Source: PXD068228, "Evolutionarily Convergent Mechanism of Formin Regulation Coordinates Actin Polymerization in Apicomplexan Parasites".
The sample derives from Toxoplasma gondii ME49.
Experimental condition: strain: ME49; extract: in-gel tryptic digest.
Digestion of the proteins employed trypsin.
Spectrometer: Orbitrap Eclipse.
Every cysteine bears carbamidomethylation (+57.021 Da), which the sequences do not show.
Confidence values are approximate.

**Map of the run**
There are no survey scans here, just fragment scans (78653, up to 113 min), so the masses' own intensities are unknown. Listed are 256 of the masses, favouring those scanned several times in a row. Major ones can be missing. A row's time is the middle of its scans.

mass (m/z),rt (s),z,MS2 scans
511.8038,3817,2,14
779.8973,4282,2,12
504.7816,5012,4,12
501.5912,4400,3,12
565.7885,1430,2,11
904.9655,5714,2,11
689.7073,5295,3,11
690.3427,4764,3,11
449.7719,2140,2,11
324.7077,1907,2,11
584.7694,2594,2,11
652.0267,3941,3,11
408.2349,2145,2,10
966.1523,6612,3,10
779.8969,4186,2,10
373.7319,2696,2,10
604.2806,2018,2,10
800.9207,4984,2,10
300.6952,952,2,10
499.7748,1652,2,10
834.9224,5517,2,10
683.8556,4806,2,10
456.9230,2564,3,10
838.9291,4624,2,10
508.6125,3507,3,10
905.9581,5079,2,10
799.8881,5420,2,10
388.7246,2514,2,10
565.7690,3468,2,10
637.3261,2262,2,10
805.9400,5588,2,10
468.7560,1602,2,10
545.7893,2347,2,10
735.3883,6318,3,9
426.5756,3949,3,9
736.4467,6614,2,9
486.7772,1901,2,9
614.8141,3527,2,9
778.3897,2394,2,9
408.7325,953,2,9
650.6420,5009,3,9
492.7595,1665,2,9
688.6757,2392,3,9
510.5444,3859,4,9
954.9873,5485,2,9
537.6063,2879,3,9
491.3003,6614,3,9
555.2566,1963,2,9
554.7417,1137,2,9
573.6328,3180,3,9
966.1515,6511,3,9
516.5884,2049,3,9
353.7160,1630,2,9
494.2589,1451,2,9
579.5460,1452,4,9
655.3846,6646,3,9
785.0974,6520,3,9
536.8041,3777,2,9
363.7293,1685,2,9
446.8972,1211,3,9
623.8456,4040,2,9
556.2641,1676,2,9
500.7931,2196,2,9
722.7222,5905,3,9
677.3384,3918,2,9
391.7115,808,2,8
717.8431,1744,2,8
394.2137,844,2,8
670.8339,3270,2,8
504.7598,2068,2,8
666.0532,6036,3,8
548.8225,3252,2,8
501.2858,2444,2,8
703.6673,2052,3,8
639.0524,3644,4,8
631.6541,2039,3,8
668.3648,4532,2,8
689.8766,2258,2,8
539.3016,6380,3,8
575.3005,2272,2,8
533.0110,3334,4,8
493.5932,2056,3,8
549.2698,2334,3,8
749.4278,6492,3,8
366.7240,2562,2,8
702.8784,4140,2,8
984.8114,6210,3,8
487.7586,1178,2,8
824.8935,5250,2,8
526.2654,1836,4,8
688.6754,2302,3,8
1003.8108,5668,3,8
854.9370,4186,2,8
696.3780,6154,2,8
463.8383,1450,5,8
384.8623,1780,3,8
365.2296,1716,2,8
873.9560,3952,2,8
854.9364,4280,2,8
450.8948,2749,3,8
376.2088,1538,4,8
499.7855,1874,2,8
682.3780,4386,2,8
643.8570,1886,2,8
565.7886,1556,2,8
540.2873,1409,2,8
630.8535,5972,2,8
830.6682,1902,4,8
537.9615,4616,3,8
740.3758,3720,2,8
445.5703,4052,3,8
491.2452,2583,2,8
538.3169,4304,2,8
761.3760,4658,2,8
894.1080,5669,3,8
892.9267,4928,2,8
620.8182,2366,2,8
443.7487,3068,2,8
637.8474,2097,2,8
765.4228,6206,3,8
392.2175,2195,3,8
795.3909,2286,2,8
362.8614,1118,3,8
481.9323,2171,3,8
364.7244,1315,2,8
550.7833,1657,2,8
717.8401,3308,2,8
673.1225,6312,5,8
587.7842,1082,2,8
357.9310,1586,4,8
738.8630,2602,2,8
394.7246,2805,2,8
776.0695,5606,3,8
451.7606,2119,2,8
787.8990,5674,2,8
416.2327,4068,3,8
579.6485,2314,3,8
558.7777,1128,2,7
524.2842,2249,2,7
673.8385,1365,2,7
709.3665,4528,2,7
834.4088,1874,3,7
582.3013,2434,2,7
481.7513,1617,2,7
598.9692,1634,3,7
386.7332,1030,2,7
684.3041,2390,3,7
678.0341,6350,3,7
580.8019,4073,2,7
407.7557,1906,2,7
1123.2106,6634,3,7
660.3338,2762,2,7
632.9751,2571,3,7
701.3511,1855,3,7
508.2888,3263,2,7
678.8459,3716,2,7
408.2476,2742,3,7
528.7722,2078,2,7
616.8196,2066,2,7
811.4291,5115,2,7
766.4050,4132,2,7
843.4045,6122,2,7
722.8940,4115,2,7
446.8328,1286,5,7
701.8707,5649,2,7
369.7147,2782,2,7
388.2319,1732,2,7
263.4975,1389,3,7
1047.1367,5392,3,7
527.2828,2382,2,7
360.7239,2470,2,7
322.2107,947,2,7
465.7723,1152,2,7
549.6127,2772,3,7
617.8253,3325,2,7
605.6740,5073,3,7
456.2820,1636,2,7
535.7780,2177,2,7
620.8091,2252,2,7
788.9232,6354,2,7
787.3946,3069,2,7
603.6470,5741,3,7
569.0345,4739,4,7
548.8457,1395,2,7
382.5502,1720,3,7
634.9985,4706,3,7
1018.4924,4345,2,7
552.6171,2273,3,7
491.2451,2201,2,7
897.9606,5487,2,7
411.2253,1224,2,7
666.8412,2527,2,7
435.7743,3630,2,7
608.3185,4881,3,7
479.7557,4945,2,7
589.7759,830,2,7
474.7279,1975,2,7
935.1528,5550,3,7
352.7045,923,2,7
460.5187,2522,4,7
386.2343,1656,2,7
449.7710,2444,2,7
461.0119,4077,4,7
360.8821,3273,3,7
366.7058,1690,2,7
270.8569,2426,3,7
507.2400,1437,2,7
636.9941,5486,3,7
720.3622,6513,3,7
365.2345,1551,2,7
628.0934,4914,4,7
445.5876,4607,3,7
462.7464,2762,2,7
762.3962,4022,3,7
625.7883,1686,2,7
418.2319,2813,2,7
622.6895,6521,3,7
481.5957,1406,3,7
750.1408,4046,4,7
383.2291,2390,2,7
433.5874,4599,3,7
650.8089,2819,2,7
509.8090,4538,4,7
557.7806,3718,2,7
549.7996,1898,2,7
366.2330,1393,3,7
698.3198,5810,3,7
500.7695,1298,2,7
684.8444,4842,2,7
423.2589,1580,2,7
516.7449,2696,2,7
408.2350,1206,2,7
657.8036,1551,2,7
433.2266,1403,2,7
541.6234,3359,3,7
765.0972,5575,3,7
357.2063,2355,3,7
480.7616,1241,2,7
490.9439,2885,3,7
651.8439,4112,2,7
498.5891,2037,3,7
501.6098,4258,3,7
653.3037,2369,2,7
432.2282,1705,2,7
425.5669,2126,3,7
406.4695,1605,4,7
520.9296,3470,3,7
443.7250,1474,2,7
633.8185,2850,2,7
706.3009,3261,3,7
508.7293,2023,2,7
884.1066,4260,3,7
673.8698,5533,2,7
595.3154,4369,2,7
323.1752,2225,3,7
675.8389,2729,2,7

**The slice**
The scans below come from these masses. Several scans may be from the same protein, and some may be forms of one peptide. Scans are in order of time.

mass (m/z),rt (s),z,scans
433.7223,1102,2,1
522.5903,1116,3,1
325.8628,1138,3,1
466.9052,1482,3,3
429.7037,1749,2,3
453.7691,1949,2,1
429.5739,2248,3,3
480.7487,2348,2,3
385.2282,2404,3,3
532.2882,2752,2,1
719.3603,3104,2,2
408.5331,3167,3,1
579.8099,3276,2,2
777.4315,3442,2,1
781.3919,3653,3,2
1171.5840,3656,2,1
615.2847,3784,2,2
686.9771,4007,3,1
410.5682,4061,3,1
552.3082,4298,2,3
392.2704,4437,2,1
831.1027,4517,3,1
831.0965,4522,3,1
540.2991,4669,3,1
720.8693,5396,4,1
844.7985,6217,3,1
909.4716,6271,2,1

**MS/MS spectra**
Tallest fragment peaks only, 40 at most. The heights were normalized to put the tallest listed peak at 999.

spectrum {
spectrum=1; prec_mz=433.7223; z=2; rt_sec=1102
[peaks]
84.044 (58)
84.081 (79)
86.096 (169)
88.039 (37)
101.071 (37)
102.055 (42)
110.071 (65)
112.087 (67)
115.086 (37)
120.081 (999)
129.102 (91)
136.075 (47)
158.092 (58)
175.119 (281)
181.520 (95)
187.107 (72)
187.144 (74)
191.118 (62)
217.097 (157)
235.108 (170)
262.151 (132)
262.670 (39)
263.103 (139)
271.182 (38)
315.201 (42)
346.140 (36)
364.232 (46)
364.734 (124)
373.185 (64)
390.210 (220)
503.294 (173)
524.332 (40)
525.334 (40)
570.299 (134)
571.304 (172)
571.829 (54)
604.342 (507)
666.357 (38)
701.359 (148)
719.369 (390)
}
Ions assigned: [(175.12, "y_1"), (262.15, "y_2"), (390.21, "y_3"), (503.29, "y_4"), (604.34, "y_5"), (719.37, "y_6"), (263.10, "b_2"), (158.09, "y_1-NH3"), (373.19, "y_3-NH3"), (701.36, "y_6-H2O"), (346.14, "b_3-H2O"), (235.11, "a_2"), (84.04, "immonium Q-NH3"), (86.10, "immonium L/I"), (88.04, "immonium D"), (101.07, "immonium Q"), (112.09, "immonium R-NH3"), (120.08, "immonium F")]
Leading candidate: FDTIQSR [99%]

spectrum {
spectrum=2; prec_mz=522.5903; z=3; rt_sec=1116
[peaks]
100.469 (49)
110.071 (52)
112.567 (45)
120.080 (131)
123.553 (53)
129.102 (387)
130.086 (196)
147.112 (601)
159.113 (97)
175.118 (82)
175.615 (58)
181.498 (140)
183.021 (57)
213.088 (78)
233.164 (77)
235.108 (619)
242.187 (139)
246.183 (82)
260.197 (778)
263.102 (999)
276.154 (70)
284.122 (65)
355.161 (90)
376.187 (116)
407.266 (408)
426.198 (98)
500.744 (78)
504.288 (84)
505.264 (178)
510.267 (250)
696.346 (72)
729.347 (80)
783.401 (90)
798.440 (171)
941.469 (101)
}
Ions assigned: [(276.15, "y_2"), (510.27, "y_4"), (783.40, "y_7"), (941.47, "y_9"), (284.12, "b_3"), (355.16, "b_4"), (426.20, "b_5"), (110.07, "immonium H")]
Leading candidate: APDAAAQASSSVPHKE [90%]

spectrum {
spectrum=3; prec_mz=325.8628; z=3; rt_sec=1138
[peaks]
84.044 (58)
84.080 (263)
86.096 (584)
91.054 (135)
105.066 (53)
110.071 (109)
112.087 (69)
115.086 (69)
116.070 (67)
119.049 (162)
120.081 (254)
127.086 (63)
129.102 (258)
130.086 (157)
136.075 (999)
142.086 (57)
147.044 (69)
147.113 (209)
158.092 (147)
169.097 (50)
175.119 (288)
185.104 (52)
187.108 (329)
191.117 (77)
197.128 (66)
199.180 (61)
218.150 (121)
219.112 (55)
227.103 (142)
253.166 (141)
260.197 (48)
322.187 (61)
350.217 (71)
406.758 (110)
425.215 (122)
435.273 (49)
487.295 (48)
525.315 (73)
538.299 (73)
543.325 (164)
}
Ions assigned: [(175.12, "y_1"), (543.33, "y_5"), (350.22, "y_6^2"), (406.76, "y_7^2"), (158.09, "y_1-NH3"), (525.32, "y_5-H2O"), (86.10, "immonium L/I"), (112.09, "immonium R-NH3"), (136.08, "immonium Y")]
Leading candidate: YIRPTGLR [99%]

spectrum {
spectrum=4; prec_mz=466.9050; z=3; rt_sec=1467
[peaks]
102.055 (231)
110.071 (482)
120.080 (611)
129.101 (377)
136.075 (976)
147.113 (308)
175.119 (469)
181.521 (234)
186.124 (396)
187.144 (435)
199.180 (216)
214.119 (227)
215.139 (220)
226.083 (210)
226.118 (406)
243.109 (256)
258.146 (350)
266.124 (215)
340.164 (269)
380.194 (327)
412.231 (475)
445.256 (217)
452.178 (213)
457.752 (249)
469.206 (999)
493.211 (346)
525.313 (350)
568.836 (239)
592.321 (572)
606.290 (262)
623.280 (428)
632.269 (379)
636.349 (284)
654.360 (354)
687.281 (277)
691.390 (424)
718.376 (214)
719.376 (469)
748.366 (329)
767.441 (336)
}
Ions assigned: [(147.11, "y_1"), (412.23, "y_3"), (525.31, "y_4"), (654.36, "y_5"), (767.44, "y_6"), (226.12, "b_2"), (340.16, "b_3"), (469.21, "b_4"), (632.27, "b_5"), (129.10, "y_1-H2O"), (258.15, "y_2-NH3"), (636.35, "y_5-H2O"), (452.18, "b_4-NH3"), (243.11, "internal QN"), (266.12, "internal HQ"), (380.19, "internal ELH"), (102.06, "immonium E"), (110.07, "immonium H"), (136.08, "immonium Y")]
Leading candidate: PQNEYIELHQK [99%]

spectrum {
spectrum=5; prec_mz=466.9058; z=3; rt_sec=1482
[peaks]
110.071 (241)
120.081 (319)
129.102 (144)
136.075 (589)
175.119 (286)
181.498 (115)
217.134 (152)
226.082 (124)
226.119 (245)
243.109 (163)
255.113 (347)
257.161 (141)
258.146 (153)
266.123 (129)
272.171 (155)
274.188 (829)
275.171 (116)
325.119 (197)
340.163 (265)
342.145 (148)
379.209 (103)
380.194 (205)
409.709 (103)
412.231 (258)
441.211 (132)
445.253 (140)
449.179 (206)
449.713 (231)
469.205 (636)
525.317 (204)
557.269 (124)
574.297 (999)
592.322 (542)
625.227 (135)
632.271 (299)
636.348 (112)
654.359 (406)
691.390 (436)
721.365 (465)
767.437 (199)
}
The same precursor as scan 4 and at about the same time. The peaks in common include scan 4's b_2, b_3, b_4, b_5, y_3, y_4, y_5 and y_6.
Ions assigned: [(275.17, "y_2"), (412.23, "y_3"), (525.32, "y_4"), (654.36, "y_5"), (767.44, "y_6"), (226.12, "b_2"), (340.16, "b_3"), (469.21, "b_4"), (632.27, "b_5"), (129.10, "y_1-H2O"), (257.16, "y_2-H2O"), (258.15, "y_2-NH3"), (636.35, "y_5-H2O"), (441.21, "a_4"), (379.21, "internal LHQ"), (380.19, "internal ELH"), (110.07, "immonium H"), (136.08, "immonium Y")]
Leading candidate: PQNEYIELHQK [99%]

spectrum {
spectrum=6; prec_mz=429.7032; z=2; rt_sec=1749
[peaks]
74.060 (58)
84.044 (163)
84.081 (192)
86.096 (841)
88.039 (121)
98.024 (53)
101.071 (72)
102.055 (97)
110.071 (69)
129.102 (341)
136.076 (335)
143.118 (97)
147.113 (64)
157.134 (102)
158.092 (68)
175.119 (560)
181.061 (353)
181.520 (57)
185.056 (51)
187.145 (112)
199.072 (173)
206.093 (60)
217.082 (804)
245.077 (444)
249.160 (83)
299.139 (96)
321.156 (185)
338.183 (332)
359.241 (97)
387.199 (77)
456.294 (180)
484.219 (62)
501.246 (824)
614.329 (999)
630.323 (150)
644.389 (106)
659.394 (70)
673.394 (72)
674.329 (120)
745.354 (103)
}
Ions assigned: none made
Leading candidate: none found

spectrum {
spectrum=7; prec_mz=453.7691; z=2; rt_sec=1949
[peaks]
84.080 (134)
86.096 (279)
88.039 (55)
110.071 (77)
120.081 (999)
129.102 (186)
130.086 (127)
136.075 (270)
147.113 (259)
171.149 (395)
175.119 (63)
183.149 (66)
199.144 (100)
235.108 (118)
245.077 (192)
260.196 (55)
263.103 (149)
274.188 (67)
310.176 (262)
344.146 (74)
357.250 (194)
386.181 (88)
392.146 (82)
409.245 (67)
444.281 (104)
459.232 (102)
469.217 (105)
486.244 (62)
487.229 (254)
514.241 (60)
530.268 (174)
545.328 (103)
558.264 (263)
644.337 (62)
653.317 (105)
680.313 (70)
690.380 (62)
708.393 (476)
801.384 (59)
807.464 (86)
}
Ions assigned: [(147.11, "y_1"), (260.20, "y_2"), (357.25, "y_3"), (444.28, "y_4"), (545.33, "y_5"), (708.39, "y_6"), (807.46, "y_7"), (199.14, "b_2"), (129.10, "y_1-H2O"), (130.09, "y_1-NH3"), (690.38, "y_6-H2O"), (171.15, "a_2"), (84.08, "immonium K-NH3"), (86.10, "immonium L/I"), (136.08, "immonium Y")]
Leading candidate: VVYTSPIK [99%]
Probably co-isolated: NRDTAFDEVYK [z=3] - y_2 310.18, b_3 386.18, y_3 409.25, b_4 487.23, b_5 558.26, y_5 653.32

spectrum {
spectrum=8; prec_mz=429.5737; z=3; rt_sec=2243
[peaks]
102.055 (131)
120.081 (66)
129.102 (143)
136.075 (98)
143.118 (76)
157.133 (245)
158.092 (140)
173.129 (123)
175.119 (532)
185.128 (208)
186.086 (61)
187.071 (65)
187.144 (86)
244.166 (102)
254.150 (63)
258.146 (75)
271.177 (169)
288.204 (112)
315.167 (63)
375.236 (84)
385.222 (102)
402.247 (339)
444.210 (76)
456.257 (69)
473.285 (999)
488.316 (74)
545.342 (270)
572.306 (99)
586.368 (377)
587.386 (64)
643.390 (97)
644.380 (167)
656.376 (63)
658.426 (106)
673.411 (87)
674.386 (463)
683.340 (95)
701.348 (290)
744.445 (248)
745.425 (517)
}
Ions assigned: [(175.12, "y_1"), (288.20, "y_2"), (402.25, "y_3"), (473.29, "y_4"), (586.37, "y_5"), (258.15, "b_2"), (572.31, "b_6"), (701.35, "b_7"), (158.09, "y_1-NH3"), (271.18, "y_2-NH3"), (385.22, "y_3-NH3"), (456.26, "y_4-NH3"), (683.34, "b_7-H2O"), (157.13, "internal LA-CO"), (185.13, "internal LA"), (186.09, "internal AN"), (187.07, "internal GE"), (315.17, "internal TVGG"), (102.06, "immonium E")]
Leading candidate: KETVGGELANLR [99%]

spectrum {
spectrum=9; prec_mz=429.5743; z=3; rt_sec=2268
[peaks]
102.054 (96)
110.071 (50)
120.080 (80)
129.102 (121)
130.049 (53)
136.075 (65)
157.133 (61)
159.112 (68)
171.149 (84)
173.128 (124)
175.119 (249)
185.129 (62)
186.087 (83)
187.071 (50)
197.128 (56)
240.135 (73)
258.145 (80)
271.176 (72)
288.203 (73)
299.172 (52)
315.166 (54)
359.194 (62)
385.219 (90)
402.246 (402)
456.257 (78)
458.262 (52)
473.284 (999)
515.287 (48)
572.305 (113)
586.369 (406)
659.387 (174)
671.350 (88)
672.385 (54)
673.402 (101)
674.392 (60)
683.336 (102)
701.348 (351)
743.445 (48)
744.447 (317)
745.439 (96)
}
Same precursor as scan 8 and at about the same time. The peaks in common include that scan's b_2, b_6, b_7, y_1, y_2, y_3, y_4 and y_5.
Ions assigned: [(175.12, "y_1"), (288.20, "y_2"), (402.25, "y_3"), (473.28, "y_4"), (586.37, "y_5"), (258.15, "b_2"), (359.19, "b_3"), (458.26, "b_4"), (515.29, "b_5"), (572.31, "b_6"), (701.35, "b_7"), (271.18, "y_2-NH3"), (385.22, "y_3-NH3"), (456.26, "y_4-NH3"), (240.14, "b_2-H2O"), (683.34, "b_7-H2O"), (157.13, "internal LA-CO"), (185.13, "internal LA"), (186.09, "internal AN"), (187.07, "internal GE"), (299.17, "internal LAN"), (315.17, "internal TVGG"), (102.05, "immonium E")]
Leading candidate: KETVGGELANLR [99%]

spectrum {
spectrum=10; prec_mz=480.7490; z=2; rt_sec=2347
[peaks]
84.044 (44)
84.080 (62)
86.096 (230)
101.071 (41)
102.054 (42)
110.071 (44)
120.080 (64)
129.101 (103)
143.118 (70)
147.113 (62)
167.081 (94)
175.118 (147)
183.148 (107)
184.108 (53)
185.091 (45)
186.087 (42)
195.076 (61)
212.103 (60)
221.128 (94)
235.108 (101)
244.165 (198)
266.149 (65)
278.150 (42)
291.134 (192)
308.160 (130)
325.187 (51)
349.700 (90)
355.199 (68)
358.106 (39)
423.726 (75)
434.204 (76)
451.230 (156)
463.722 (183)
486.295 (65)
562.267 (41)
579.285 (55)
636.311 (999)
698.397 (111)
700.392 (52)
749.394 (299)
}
Ions assigned: [(175.12, "y_1"), (451.23, "y_3"), (579.29, "y_4"), (636.31, "y_5"), (749.39, "y_6"), (423.73, "y_7^2"), (212.10, "b_2"), (325.19, "b_3"), (434.20, "y_3-NH3"), (562.27, "y_4-NH3"), (195.08, "b_2-NH3"), (308.16, "b_3-NH3"), (184.11, "a_2"), (186.09, "internal GQ"), (84.04, "immonium E-H2O"), (86.10, "immonium L/I"), (101.07, "immonium Q"), (102.05, "immonium E"), (120.08, "immonium F")]
Leading candidate: NPLGQFER [99%]

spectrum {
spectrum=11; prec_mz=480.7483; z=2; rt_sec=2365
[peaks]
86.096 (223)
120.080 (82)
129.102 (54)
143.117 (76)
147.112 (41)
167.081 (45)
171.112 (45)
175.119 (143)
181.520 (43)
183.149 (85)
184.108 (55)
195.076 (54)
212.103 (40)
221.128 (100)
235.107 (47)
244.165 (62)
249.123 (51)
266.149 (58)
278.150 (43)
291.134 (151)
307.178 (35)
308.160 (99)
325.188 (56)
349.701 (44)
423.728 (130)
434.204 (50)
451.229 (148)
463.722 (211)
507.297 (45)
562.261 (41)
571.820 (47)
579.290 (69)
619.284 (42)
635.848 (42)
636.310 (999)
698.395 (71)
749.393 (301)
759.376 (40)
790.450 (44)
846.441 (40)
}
The same precursor as scan 10 and at about the same time. Recurring here: that scan's b_2, b_3, y_1, y_3, y_4, y_5, y_6 and y_7^2.
Ions assigned: [(175.12, "y_1"), (451.23, "y_3"), (579.29, "y_4"), (636.31, "y_5"), (749.39, "y_6"), (846.44, "y_7"), (423.73, "y_7^2"), (212.10, "b_2"), (325.19, "b_3"), (434.20, "y_3-NH3"), (562.26, "y_4-NH3"), (619.28, "y_5-NH3"), (195.08, "b_2-NH3"), (307.18, "b_3-H2O"), (308.16, "b_3-NH3"), (184.11, "a_2"), (143.12, "internal LG-CO"), (171.11, "internal LG"), (86.10, "immonium L/I"), (120.08, "immonium F")]
Leading candidate: NPLGQFER [99%]

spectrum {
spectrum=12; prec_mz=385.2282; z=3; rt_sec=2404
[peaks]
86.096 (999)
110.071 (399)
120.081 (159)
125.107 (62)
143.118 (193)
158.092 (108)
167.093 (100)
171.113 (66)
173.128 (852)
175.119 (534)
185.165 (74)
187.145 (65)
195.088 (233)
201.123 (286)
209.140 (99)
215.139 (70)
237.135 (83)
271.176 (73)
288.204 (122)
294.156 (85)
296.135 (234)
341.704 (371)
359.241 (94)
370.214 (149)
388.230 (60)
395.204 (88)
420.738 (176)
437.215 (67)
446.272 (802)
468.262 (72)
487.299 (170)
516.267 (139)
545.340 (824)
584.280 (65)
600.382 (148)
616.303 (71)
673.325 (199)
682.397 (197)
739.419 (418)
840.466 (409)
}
Ions assigned: [(175.12, "y_1"), (288.20, "y_2"), (359.24, "y_3"), (446.27, "y_4"), (545.34, "y_5"), (682.40, "y_6"), (341.70, "y_6^2"), (739.42, "y_7"), (370.21, "y_7^2"), (840.47, "y_8"), (420.74, "y_8^2"), (201.12, "b_2"), (158.09, "y_1-NH3"), (271.18, "y_2-NH3"), (173.13, "a_2"), (167.09, "internal GH-CO"), (187.15, "internal LT-CO"), (195.09, "internal GH"), (209.14, "internal HV-CO"), (215.14, "internal LT"), (237.14, "internal HV"), (294.16, "internal GHV"), (296.14, "internal TGH"), (395.20, "internal TGHV"), (86.10, "immonium L/I"), (110.07, "immonium H")]
Leading candidate: LSLTGHVSAIR [99%]

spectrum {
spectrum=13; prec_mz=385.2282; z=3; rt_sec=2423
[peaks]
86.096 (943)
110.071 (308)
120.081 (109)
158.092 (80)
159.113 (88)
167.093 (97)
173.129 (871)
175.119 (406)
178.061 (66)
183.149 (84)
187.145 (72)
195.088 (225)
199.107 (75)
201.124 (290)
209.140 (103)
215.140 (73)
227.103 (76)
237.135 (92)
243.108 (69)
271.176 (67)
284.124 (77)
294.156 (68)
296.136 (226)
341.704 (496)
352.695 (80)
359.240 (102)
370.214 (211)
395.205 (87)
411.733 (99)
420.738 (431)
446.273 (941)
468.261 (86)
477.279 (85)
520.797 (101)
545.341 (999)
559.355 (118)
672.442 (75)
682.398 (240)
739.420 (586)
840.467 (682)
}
Same precursor as scan 12 and at about the same time. Recurring here: that scan's y_4, y_5, y_6, y_6^2, y_7, y_7^2, y_8 and y_8^2.
Ions assigned: [(175.12, "y_1"), (359.24, "y_3"), (446.27, "y_4"), (545.34, "y_5"), (682.40, "y_6"), (341.70, "y_6^2"), (739.42, "y_7"), (370.21, "y_7^2"), (840.47, "y_8"), (420.74, "y_8^2"), (477.28, "y_9^2"), (520.80, "y_10^2"), (201.12, "b_2"), (158.09, "y_1-NH3"), (271.18, "y_2-NH3"), (411.73, "y_8-H2O^2"), (173.13, "a_2"), (167.09, "internal GH-CO"), (187.15, "internal LT-CO"), (195.09, "internal GH"), (209.14, "internal HV-CO"), (215.14, "internal LT"), (237.14, "internal HV"), (294.16, "internal GHV"), (296.14, "internal TGH"), (395.21, "internal TGHV"), (86.10, "immonium L/I"), (110.07, "immonium H")]
Leading candidate: LSLTGHVSAIR [99%]

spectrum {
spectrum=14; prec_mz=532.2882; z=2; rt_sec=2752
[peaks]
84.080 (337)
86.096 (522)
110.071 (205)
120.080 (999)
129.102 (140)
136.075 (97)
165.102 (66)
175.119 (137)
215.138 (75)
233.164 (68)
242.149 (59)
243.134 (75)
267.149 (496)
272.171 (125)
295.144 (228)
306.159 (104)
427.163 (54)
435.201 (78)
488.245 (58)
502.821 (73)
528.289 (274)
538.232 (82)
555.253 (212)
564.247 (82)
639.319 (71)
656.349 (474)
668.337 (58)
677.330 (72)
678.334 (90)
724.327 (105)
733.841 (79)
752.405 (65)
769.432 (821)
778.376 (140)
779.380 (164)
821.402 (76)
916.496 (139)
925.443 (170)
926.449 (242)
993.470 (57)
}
Ions assigned: [(175.12, "y_1"), (272.17, "y_2"), (528.29, "y_4"), (656.35, "y_5"), (769.43, "y_6"), (916.50, "y_7"), (295.14, "b_2"), (639.32, "y_5-NH3"), (752.41, "y_6-NH3"), (267.15, "a_2"), (242.15, "internal LQ"), (86.10, "immonium L/I"), (120.08, "immonium F")]
Leading candidate: FFLQQQPR [99%]
Probably co-isolated: KSSDHIFTIEEMR [z=3] - y_2 306.16, y_3 435.20, b_5 555.25, y_4 564.25, b_6 668.34, y_5 677.33, y_6 778.38, y_7 925.44

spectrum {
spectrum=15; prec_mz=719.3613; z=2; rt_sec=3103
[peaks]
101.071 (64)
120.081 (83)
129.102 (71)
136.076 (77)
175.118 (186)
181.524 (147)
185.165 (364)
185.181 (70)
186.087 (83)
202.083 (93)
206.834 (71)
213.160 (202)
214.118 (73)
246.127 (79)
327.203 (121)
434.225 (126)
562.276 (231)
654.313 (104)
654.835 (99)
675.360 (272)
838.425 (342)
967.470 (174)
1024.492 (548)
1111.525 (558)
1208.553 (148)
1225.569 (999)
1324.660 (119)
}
Ions assigned: [(175.12, "y_1"), (434.23, "y_4"), (562.28, "y_5"), (675.36, "y_6"), (838.43, "y_7"), (967.47, "y_8"), (1024.49, "y_9"), (1111.53, "y_10"), (1225.57, "y_11"), (213.16, "b_2"), (327.20, "b_3"), (1208.55, "y_11-NH3"), (654.31, "y_12-NH3^2"), (185.17, "a_2"), (202.08, "internal NS"), (214.12, "internal VN"), (101.07, "immonium Q"), (136.08, "immonium Y")]
Leading candidate: IVNSGEYIQMAGR [99%]

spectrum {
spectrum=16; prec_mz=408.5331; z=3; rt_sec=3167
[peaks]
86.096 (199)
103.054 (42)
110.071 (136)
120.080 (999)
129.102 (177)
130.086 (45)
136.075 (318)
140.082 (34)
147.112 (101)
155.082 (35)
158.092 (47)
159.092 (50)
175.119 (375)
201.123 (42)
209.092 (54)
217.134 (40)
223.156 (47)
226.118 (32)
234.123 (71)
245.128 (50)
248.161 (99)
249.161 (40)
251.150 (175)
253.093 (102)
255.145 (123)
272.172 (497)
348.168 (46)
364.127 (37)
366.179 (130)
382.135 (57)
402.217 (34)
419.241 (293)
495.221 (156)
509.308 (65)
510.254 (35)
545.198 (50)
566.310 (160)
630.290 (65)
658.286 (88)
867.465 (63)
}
Ions assigned: [(175.12, "y_1"), (272.17, "y_2"), (419.24, "y_3"), (566.31, "y_4"), (251.15, "b_2"), (366.18, "b_3"), (495.22, "b_4"), (658.29, "b_5"), (158.09, "y_1-NH3"), (255.15, "y_2-NH3"), (402.22, "y_3-NH3"), (348.17, "b_3-H2O"), (223.16, "a_2"), (630.29, "a_5"), (217.13, "internal FP-CO"), (245.13, "internal FP"), (253.09, "internal HD"), (364.13, "internal HDE-H2O"), (382.14, "internal HDE"), (545.20, "internal HDEY"), (86.10, "immonium L/I"), (110.07, "immonium H"), (120.08, "immonium F"), (136.08, "immonium Y")]
Leading candidate: LHDEYFFPR [99%]

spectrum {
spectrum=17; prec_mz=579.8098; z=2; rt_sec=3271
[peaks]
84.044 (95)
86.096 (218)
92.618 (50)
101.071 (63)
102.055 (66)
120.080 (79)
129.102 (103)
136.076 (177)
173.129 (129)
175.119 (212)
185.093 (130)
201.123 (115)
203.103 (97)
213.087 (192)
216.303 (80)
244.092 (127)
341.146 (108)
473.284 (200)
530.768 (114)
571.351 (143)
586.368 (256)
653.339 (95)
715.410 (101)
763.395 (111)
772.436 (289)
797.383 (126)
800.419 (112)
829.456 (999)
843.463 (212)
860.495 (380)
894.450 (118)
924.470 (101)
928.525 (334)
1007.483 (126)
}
Compared with scan 8, the neutral mass is about 128.09 Da lighter. The peaks in common include scan 8's y_1, y_4 and y_5.
Ions assigned: [(175.12, "y_1"), (473.28, "y_4"), (586.37, "y_5"), (715.41, "y_6"), (772.44, "y_7"), (829.46, "y_8"), (928.53, "y_9"), (213.09, "b_2-H2O"), (102.06, "a_1"), (203.10, "a_2"), (173.13, "internal TV-CO"), (201.12, "internal TV"), (244.09, "internal GGE"), (84.04, "immonium E-H2O"), (86.10, "immonium L/I")]
Leading candidate: ETVGGELANLR [99%]

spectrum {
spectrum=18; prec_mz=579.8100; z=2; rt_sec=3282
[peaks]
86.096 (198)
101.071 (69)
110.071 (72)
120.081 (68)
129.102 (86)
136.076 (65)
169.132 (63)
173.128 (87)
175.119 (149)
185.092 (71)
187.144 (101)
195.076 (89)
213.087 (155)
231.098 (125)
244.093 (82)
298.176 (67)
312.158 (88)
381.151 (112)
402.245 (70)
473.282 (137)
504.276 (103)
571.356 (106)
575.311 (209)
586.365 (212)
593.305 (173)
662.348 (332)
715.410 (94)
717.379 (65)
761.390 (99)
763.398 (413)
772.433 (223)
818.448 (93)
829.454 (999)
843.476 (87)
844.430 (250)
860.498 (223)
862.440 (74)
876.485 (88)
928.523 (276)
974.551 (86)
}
The same precursor as scan 17 and at about the same time. The peaks in common include that scan's y_1, y_4, y_5, y_6, y_7, y_8 and y_9.
Ions assigned: [(175.12, "y_1"), (402.25, "y_3"), (473.28, "y_4"), (586.37, "y_5"), (715.41, "y_6"), (772.43, "y_7"), (829.45, "y_8"), (928.52, "y_9"), (231.10, "b_2"), (213.09, "b_2-H2O"), (312.16, "b_3-H2O"), (244.09, "internal GGE"), (86.10, "immonium L/I")]
Leading candidate: ETVGGELANLR [99%]
Probably co-isolated: VLHGADPATLTSAELSR [z=3] - y_4 504.28, y_5 575.31, b_6 593.31, y_6 662.35, b_8 761.39, y_7 763.40, b_9 862.44

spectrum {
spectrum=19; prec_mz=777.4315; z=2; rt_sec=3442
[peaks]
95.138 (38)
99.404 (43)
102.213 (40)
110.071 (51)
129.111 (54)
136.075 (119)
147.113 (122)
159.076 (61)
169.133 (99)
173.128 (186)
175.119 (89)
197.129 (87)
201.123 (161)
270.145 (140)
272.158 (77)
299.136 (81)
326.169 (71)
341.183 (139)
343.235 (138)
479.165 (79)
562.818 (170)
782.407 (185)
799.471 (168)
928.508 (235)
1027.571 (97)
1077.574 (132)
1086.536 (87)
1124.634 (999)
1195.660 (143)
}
Ions assigned: [(147.11, "y_1"), (343.24, "y_3"), (799.47, "y_8"), (928.51, "y_9"), (1027.57, "y_10"), (1124.63, "y_11"), (562.82, "y_11^2"), (1195.66, "y_12"), (201.12, "b_2"), (270.15, "b_3-H2O"), (341.18, "b_4-H2O"), (173.13, "a_2"), (159.08, "internal SA"), (169.13, "internal PV-CO"), (197.13, "internal PV"), (272.16, "internal LSA"), (326.17, "internal PVE")]
Leading candidate: SLSAAPVEGSALQPVK [99%]

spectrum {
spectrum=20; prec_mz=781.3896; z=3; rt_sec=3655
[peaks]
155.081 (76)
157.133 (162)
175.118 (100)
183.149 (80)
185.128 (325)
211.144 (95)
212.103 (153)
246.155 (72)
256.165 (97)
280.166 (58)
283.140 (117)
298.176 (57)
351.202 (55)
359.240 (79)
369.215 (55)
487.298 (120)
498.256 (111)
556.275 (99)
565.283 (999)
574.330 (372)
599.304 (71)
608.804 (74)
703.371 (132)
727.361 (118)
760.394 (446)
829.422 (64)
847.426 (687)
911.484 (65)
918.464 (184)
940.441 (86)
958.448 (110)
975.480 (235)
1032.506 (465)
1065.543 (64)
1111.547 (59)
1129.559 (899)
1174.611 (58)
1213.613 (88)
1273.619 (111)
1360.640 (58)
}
Ions assigned: [(175.12, "y_1"), (246.16, "y_2"), (359.24, "y_3"), (487.30, "y_5"), (574.33, "y_6"), (703.37, "y_7"), (760.39, "y_8"), (847.43, "y_9"), (918.46, "y_10"), (975.48, "y_11"), (1032.51, "y_12"), (1129.56, "y_13"), (565.28, "y_13^2"), (608.80, "y_14^2"), (1273.62, "y_15"), (1360.64, "y_16"), (185.13, "b_2"), (256.17, "b_3"), (911.48, "b_10"), (1213.61, "b_14"), (829.42, "y_9-H2O"), (958.45, "y_11-NH3"), (1111.55, "y_13-H2O"), (556.28, "y_13-H2O^2"), (157.13, "a_2"), (155.08, "internal PG"), (183.15, "internal PL-CO"), (211.14, "internal PL"), (212.10, "internal PGG"), (280.17, "internal PLS-H2O"), (283.14, "internal PGGA"), (298.18, "internal PLS"), (369.22, "internal APLS"), (498.26, "internal PLSAE"), (599.30, "internal PLSAET")]
Leading candidate: ALAPLSAETGASGSPGGASGESGALAR [99%]

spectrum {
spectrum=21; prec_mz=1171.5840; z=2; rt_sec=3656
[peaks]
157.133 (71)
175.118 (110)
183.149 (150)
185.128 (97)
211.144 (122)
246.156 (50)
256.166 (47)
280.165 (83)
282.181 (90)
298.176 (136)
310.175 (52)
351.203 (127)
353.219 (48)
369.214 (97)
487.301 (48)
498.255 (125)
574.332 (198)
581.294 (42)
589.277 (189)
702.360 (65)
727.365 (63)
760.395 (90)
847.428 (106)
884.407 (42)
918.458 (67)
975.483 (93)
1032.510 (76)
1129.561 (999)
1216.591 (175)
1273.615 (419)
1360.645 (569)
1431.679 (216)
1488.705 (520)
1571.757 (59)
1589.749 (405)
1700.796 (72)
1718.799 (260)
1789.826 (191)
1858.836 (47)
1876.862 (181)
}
Same neutral mass as scan 20, at another charge and at about the same time. Shared peaks include that scan's y_8, y_9, y_10, y_11, y_12, y_13, y_15 and y_16.
Ions assigned: [(175.12, "y_1"), (246.16, "y_2"), (487.30, "y_5"), (574.33, "y_6"), (760.40, "y_8"), (847.43, "y_9"), (918.46, "y_10"), (975.48, "y_11"), (1032.51, "y_12"), (1129.56, "y_13"), (1216.59, "y_14"), (1273.62, "y_15"), (1360.65, "y_16"), (1431.68, "y_17"), (1488.71, "y_18"), (1589.75, "y_19"), (1718.80, "y_20"), (1789.83, "y_21"), (1876.86, "y_22"), (185.13, "b_2"), (256.17, "b_3"), (353.22, "b_4"), (1571.76, "y_19-H2O"), (1700.80, "y_20-H2O"), (1858.84, "y_22-H2O"), (157.13, "a_2"), (183.15, "internal PL-CO"), (211.14, "internal PL"), (280.17, "internal PLS-H2O"), (282.18, "internal LAP"), (298.18, "internal PLS"), (369.21, "internal APLS"), (498.26, "internal PLSAE")]
Leading candidate: ALAPLSAETGASGSPGGASGESGALAR [99%]

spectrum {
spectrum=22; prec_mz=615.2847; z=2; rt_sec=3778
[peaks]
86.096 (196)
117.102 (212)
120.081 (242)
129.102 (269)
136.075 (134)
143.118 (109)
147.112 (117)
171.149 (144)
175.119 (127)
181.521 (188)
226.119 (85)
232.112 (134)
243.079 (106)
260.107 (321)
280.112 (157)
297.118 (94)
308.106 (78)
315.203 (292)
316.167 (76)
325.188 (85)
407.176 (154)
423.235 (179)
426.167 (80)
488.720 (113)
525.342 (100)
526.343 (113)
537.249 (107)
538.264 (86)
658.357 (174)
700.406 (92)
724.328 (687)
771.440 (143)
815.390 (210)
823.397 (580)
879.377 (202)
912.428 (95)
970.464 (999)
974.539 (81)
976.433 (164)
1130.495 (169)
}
Ions assigned: [(175.12, "y_1"), (423.24, "y_3"), (538.26, "y_4"), (724.33, "y_6"), (823.40, "y_7"), (970.46, "y_8"), (1130.50, "y_9"), (260.11, "b_2"), (407.18, "b_3"), (232.11, "a_2"), (280.11, "internal CF-CO"), (308.11, "internal CF"), (120.08, "immonium F")]
Leading candidate: VCFVGEDFTR [99%]

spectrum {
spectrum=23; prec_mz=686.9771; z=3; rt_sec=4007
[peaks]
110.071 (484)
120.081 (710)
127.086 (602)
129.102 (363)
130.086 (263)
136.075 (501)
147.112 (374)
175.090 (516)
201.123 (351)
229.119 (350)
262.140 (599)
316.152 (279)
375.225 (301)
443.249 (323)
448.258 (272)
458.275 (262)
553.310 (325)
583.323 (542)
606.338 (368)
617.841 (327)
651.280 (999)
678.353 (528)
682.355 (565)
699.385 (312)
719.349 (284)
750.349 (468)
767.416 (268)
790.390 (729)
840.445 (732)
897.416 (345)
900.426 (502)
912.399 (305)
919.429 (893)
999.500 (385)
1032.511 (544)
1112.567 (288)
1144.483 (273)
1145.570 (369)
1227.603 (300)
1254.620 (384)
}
Ions assigned: [(147.11, "y_1"), (262.14, "y_2"), (651.28, "y_6"), (750.35, "y_7"), (897.42, "y_8"), (912.40, "b_8"), (129.10, "y_1-H2O"), (130.09, "y_1-NH3"), (316.15, "y_3-NH3"), (1144.48, "b_10-H2O"), (175.09, "a_2"), (110.07, "immonium H"), (120.08, "immonium F"), (136.08, "immonium Y")]
Leading candidate: AMAFHPQEYSFVSCAADK [90%]

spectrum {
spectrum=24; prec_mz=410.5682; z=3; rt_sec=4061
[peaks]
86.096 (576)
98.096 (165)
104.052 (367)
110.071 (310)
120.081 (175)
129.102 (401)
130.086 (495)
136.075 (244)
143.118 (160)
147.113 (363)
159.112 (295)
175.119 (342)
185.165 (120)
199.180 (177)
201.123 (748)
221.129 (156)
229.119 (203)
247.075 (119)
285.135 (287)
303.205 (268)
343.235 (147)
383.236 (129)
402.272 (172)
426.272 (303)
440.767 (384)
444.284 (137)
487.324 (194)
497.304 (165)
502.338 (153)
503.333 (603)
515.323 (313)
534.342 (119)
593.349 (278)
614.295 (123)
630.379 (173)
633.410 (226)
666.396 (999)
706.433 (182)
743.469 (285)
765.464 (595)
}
Ions assigned: [(147.11, "y_1"), (303.21, "y_3"), (402.27, "y_4"), (630.38, "y_6"), (743.47, "y_7"), (440.77, "y_8^2"), (129.10, "y_1-H2O"), (130.09, "y_1-NH3"), (86.10, "immonium L/I"), (110.07, "immonium H"), (120.08, "immonium F")]
Leading candidate: TTFHLDIVGVK [99%]

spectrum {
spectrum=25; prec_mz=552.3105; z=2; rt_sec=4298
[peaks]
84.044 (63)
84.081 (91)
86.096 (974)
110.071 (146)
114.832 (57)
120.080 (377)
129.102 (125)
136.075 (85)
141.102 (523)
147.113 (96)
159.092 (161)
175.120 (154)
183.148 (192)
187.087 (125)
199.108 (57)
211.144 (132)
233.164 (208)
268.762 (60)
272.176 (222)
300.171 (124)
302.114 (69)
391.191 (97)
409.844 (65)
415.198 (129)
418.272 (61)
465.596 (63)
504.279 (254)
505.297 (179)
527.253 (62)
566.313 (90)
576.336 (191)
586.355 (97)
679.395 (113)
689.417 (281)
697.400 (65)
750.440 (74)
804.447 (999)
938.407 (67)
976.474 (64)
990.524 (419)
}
Ions assigned: [(147.11, "y_1"), (505.30, "y_5"), (576.34, "y_6"), (689.42, "y_7"), (804.45, "y_8"), (990.52, "y_9"), (300.17, "b_2"), (415.20, "b_3"), (129.10, "y_1-H2O"), (272.18, "a_2"), (302.11, "internal WD"), (84.08, "immonium K-NH3"), (86.10, "immonium L/I"), (159.09, "immonium W")]
Leading candidate: IWDLASGTLK [99%]

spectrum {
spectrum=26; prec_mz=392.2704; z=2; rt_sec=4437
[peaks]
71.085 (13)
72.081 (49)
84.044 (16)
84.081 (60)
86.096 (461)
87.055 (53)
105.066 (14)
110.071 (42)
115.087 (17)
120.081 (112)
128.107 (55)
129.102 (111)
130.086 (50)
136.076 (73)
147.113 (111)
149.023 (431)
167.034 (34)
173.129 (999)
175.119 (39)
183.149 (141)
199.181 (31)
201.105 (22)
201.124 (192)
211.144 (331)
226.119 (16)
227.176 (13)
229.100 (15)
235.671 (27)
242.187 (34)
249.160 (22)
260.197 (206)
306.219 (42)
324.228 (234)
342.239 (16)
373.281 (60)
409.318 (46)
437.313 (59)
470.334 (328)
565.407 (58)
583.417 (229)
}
Ions assigned: [(147.11, "y_1"), (260.20, "y_2"), (373.28, "y_3"), (470.33, "y_4"), (235.67, "y_4^2"), (583.42, "y_5"), (201.12, "b_2"), (129.10, "y_1-H2O"), (130.09, "y_1-NH3"), (242.19, "y_2-H2O"), (173.13, "a_2"), (183.15, "internal LP-CO"), (199.18, "internal IL-CO"), (211.14, "internal LP"), (227.18, "internal IL"), (324.23, "internal ILP"), (437.31, "internal ILPL"), (84.08, "immonium K-NH3"), (86.10, "immonium L/I")]
Leading candidate: SILPLLK [70%]; alternatively SLIPILK [25%]

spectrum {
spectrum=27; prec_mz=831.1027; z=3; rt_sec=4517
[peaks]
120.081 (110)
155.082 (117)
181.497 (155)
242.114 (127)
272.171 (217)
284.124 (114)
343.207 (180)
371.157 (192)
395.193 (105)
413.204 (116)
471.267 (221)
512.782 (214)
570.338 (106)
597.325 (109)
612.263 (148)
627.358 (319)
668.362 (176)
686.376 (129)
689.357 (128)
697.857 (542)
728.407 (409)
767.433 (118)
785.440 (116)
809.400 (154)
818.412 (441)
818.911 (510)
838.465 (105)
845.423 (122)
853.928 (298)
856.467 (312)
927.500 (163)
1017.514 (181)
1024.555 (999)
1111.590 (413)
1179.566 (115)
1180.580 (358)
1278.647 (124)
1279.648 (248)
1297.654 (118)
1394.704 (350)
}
Ions assigned: [(272.17, "y_2"), (343.21, "y_3"), (471.27, "y_4"), (570.34, "y_5"), (627.36, "y_6"), (728.41, "y_7"), (927.50, "y_9"), (1024.56, "y_10"), (512.78, "y_10^2"), (1111.59, "y_11"), (1297.65, "y_13"), (1394.70, "y_14"), (697.86, "y_14^2"), (818.41, "y_17^2"), (853.93, "y_18^2"), (686.38, "b_7"), (785.44, "b_8"), (856.47, "b_9"), (1279.65, "y_13-H2O"), (809.40, "y_17-H2O^2"), (845.42, "y_18-NH3^2"), (413.20, "b_4-H2O"), (597.33, "b_6-H2O"), (668.36, "b_7-H2O"), (767.43, "b_8-H2O"), (838.47, "b_9-H2O"), (155.08, "internal PG"), (242.11, "internal PGS"), (284.12, "internal PGE"), (371.16, "internal SPGE"), (818.91, "y_17^2 M+1")]
Leading candidate: ETLSLAAVAPGSPGESPAQTGVQAPR [90%]

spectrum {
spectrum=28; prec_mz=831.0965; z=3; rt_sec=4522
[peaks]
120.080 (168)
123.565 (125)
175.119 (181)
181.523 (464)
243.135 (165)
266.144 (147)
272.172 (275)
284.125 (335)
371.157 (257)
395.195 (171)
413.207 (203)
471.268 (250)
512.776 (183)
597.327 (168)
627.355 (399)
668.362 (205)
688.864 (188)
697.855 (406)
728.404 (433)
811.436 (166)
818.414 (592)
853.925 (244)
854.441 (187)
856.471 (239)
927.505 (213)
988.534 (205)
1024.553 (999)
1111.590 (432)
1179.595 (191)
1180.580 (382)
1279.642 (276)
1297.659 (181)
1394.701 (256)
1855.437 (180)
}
Same precursor as scan 27 and at about the same time. Recurring here: that scan's y_10, y_10^2, y_11, y_13, y_14, y_14^2, y_17^2 and y_18^2.
Ions assigned: [(175.12, "y_1"), (272.17, "y_2"), (471.27, "y_4"), (627.36, "y_6"), (728.40, "y_7"), (927.51, "y_9"), (1024.55, "y_10"), (512.78, "y_10^2"), (1111.59, "y_11"), (1297.66, "y_13"), (1394.70, "y_14"), (697.86, "y_14^2"), (818.41, "y_17^2"), (853.93, "y_18^2"), (856.47, "b_9"), (1279.64, "y_13-H2O"), (413.21, "b_4-H2O"), (597.33, "b_6-H2O"), (668.36, "b_7-H2O"), (284.13, "internal PGE"), (371.16, "internal SPGE")]
Leading candidate: ETLSLAAVAPGSPGESPAQTGVQAPR [90%]

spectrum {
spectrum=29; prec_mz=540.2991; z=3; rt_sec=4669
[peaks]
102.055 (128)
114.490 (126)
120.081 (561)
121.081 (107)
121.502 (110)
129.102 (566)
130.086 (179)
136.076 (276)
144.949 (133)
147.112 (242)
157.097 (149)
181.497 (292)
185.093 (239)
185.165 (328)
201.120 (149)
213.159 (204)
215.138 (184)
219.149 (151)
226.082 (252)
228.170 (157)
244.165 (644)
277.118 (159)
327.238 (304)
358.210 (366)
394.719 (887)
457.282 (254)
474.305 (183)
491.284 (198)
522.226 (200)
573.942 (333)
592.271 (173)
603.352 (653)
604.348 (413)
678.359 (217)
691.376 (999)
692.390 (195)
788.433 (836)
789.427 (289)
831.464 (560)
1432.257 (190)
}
Ions assigned: [(147.11, "y_1"), (244.17, "y_2"), (358.21, "y_3"), (457.28, "y_4"), (604.35, "y_5"), (691.38, "y_6"), (788.43, "y_7"), (394.72, "y_7^2"), (228.17, "b_2"), (327.24, "b_3"), (474.31, "b_4"), (603.35, "b_5"), (831.46, "b_7"), (129.10, "y_1-H2O"), (130.09, "y_1-NH3"), (157.10, "internal PS-CO"), (185.09, "internal PS"), (277.12, "internal FE"), (102.06, "immonium E"), (120.08, "immonium F")]
Leading candidate: KVVFELDPSFVNPK [99%]

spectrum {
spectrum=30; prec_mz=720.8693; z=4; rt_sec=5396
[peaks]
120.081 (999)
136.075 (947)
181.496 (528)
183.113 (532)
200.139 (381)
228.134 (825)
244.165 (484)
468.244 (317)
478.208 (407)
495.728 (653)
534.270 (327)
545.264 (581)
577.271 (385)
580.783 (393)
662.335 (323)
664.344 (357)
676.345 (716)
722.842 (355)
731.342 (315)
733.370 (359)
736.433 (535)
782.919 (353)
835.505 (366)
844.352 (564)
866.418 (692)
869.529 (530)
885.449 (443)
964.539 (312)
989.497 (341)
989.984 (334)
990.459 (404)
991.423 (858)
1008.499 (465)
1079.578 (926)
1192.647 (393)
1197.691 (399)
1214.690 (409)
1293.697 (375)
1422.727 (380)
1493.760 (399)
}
Ions assigned: [(244.17, "y_2"), (736.43, "y_6"), (835.51, "y_7"), (964.54, "y_8"), (1079.58, "y_9"), (1192.65, "y_10"), (1293.70, "y_11"), (1422.73, "y_12"), (1493.76, "y_13"), (782.92, "y_14^2"), (989.50, "y_18^2"), (228.13, "b_2"), (885.45, "b_9-H2O"), (200.14, "a_2"), (577.27, "internal PEGGHV")]
Leading candidate: LNPEGGHVVGPCVAAETLDEVLIHEPK [90%]

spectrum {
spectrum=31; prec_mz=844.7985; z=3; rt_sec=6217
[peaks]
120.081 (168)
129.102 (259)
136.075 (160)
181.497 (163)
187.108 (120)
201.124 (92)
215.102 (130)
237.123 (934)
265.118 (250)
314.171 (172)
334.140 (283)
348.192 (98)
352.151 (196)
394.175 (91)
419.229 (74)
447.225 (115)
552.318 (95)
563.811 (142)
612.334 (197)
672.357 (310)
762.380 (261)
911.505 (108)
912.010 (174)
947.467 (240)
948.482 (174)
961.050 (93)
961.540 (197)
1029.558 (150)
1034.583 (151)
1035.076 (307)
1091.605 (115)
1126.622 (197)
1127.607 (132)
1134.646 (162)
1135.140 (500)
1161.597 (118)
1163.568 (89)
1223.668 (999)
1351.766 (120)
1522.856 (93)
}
Ions assigned: [(672.36, "y_6"), (1029.56, "y_9"), (1126.62, "y_10"), (563.81, "y_10^2"), (1223.67, "y_11"), (612.33, "y_11^2"), (1351.77, "y_12"), (911.51, "y_17^2"), (961.05, "y_18^2"), (1034.58, "y_19^2"), (1134.65, "y_21^2"), (265.12, "b_2"), (352.15, "b_3"), (129.10, "y_1-H2O"), (334.14, "b_3-H2O"), (447.23, "b_4-H2O"), (237.12, "a_2"), (187.11, "internal SV"), (201.12, "internal SL"), (348.19, "internal SLF"), (552.32, "internal PPPFL"), (120.08, "immonium F"), (136.08, "immonium Y"), (912.01, "y_17^2 M+1"), (1035.08, "y_19^2 M+1")]
Leading candidate: TYSLFVNSVGLKPPPFLPAVEEK [90%]

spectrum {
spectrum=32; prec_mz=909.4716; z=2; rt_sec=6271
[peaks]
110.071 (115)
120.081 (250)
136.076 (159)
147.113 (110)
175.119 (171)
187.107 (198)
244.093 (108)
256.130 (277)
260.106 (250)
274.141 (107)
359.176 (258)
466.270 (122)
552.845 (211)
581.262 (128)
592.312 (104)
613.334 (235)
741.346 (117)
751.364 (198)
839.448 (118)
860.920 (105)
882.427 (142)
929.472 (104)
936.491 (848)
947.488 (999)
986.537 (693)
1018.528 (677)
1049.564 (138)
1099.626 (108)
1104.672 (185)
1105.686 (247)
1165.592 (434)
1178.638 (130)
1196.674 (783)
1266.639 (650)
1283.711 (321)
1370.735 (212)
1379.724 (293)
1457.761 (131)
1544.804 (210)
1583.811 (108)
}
Ions assigned: [(147.11, "y_1"), (466.27, "y_4"), (613.33, "y_5"), (986.54, "y_8"), (1099.63, "y_9"), (1196.67, "y_10"), (1283.71, "y_11"), (1370.74, "y_12"), (1457.76, "y_13"), (1544.80, "y_14"), (274.14, "b_3"), (929.47, "b_10"), (256.13, "b_3-H2O"), (592.31, "internal PYLFA"), (120.08, "immonium F"), (136.08, "immonium Y")]
Leading candidate: SSVSSSSPLPYLFAFTK [99%]

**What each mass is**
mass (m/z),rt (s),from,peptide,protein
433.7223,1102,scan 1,FDTIQSR,"WD domain, G-beta repeat-containing protein (S8G8T4)"
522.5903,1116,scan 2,APDAAAQASSSVPHKE,"Gas41, putative (A0A125YVF1)"
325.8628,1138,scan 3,YIRPTGLR,Ribosome biogenesis protein NSA2 homolog (A0A125YNA9)
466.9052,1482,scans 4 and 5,PQNEYIELHQK,Ribosome biogenesis protein NSA2 homolog (A0A125YNA9)
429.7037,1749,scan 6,unknown,-
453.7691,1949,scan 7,VVYTSPIK,"Superkiller viralicidic activity 2 family 2, putative (S8GRQ6)"
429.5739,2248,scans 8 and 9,KETVGGELANLR,"WD domain, G-beta repeat-containing protein (S8G8T4)"
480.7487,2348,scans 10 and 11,NPLGQFER,"WD domain, G-beta repeat-containing protein (S8G8T4)"
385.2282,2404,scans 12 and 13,LSLTGHVSAIR,"WD domain, G-beta repeat-containing protein (S8G8T4)"
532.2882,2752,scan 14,FFLQQQPR,"Gas41, putative (A0A125YVF1)"
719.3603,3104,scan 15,IVNSGEYIQMAGR,"Superkiller viralicidic activity 2 family 2, putative (S8GRQ6)"
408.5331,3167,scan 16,LHDEYFFPR,"WD domain, G-beta repeat-containing protein (S8G8T4)"
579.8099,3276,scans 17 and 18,ETVGGELANLR,"WD domain, G-beta repeat-containing protein (S8G8T4)"
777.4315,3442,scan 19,SLSAAPVEGSALQPVK,Methyltransferase domain-containing protein (S8GRP9)
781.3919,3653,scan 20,ALAPLSAETGASGSPGGASGESGALAR,"WD domain, G-beta repeat-containing protein (S8G8T4)"
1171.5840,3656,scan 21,ALAPLSAETGASGSPGGASGESGALAR,"WD domain, G-beta repeat-containing protein (S8G8T4)"
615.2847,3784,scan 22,VCFVGEDFTR,Ribosome biogenesis protein NSA2 homolog (A0A125YNA9)
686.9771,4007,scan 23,AMAFHPQEYSFVSCAADK,"WD domain, G-beta repeat-containing protein (S8G8T4)"
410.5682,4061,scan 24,TTFHLDIVGVK,Ribosome biogenesis protein NSA2 homolog (A0A125YNA9)
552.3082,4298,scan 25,IWDLASGTLK,"WD domain, G-beta repeat-containing protein (S8G8T4)"
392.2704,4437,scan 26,SILPLLK (I or L uncertain),"Superkiller viralicidic activity 2 family 2, putative (S8GRQ6)"
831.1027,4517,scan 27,ETLSLAAVAPGSPGESPAQTGVQAPR,"Gas41, putative (A0A125YVF1)"
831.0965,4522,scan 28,ETLSLAAVAPGSPGESPAQTGVQAPR,"Gas41, putative (A0A125YVF1)"
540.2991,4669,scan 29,KVVFELDPSFVNPK,"Gas41, putative (A0A125YVF1)"
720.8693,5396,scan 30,LNPEGGHVVGPCVAAETLDEVLIHEPK,"Gas41, putative (A0A125YVF1)"
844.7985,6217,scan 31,TYSLFVNSVGLKPPPFLPAVEEK,"WD domain, G-beta repeat-containing protein (S8G8T4)"
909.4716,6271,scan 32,SSVSSSSPLPYLFAFTK,Methyltransferase domain-containing protein (S8GRP9)

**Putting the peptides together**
- Scans 1, 8, 9, 10, 11, 12, 13, 16, 17, 18, 20, 21, 23, 25 and 31: 10 peptides of WD domain, G-beta repeat-containing protein (TGME49_218420, S8G8T4). These scans cover residues 46-68, 73-81, 200-238, 290-310, 437-454, 460-467 and 510-516 of its 576 residues.
- Scans 2, 14, 27, 28, 29 and 30: 5 peptides of Gas41, putative (TGME49_215730, A0A125YVF1). These scans cover residues 107-120, 162-188, 211-218, 304-329 and 502-517 of its 517 residues.
- Scans 3, 4, 5, 22 and 24: 4 peptides of Ribosome biogenesis protein NSA2 homolog (TGME49_242800, A0A125YNA9). These scans cover residues 2-12, 153-162, 170-177 and 190-200 of its 260 residues.
- Scans 7, 15 and 26: 3 peptides of Superkiller viralicidic activity 2 family 2, putative (TGME49_213770, S8GRQ6). These scans cover residues 280-287, 549-555 and 617-629 of its 1206 residues.
- Scans 19 and 32: 2 peptides of Methyltransferase domain-containing protein (TGME49_213740, S8GRP9). These scans cover residues 276-308 of its 842 residues.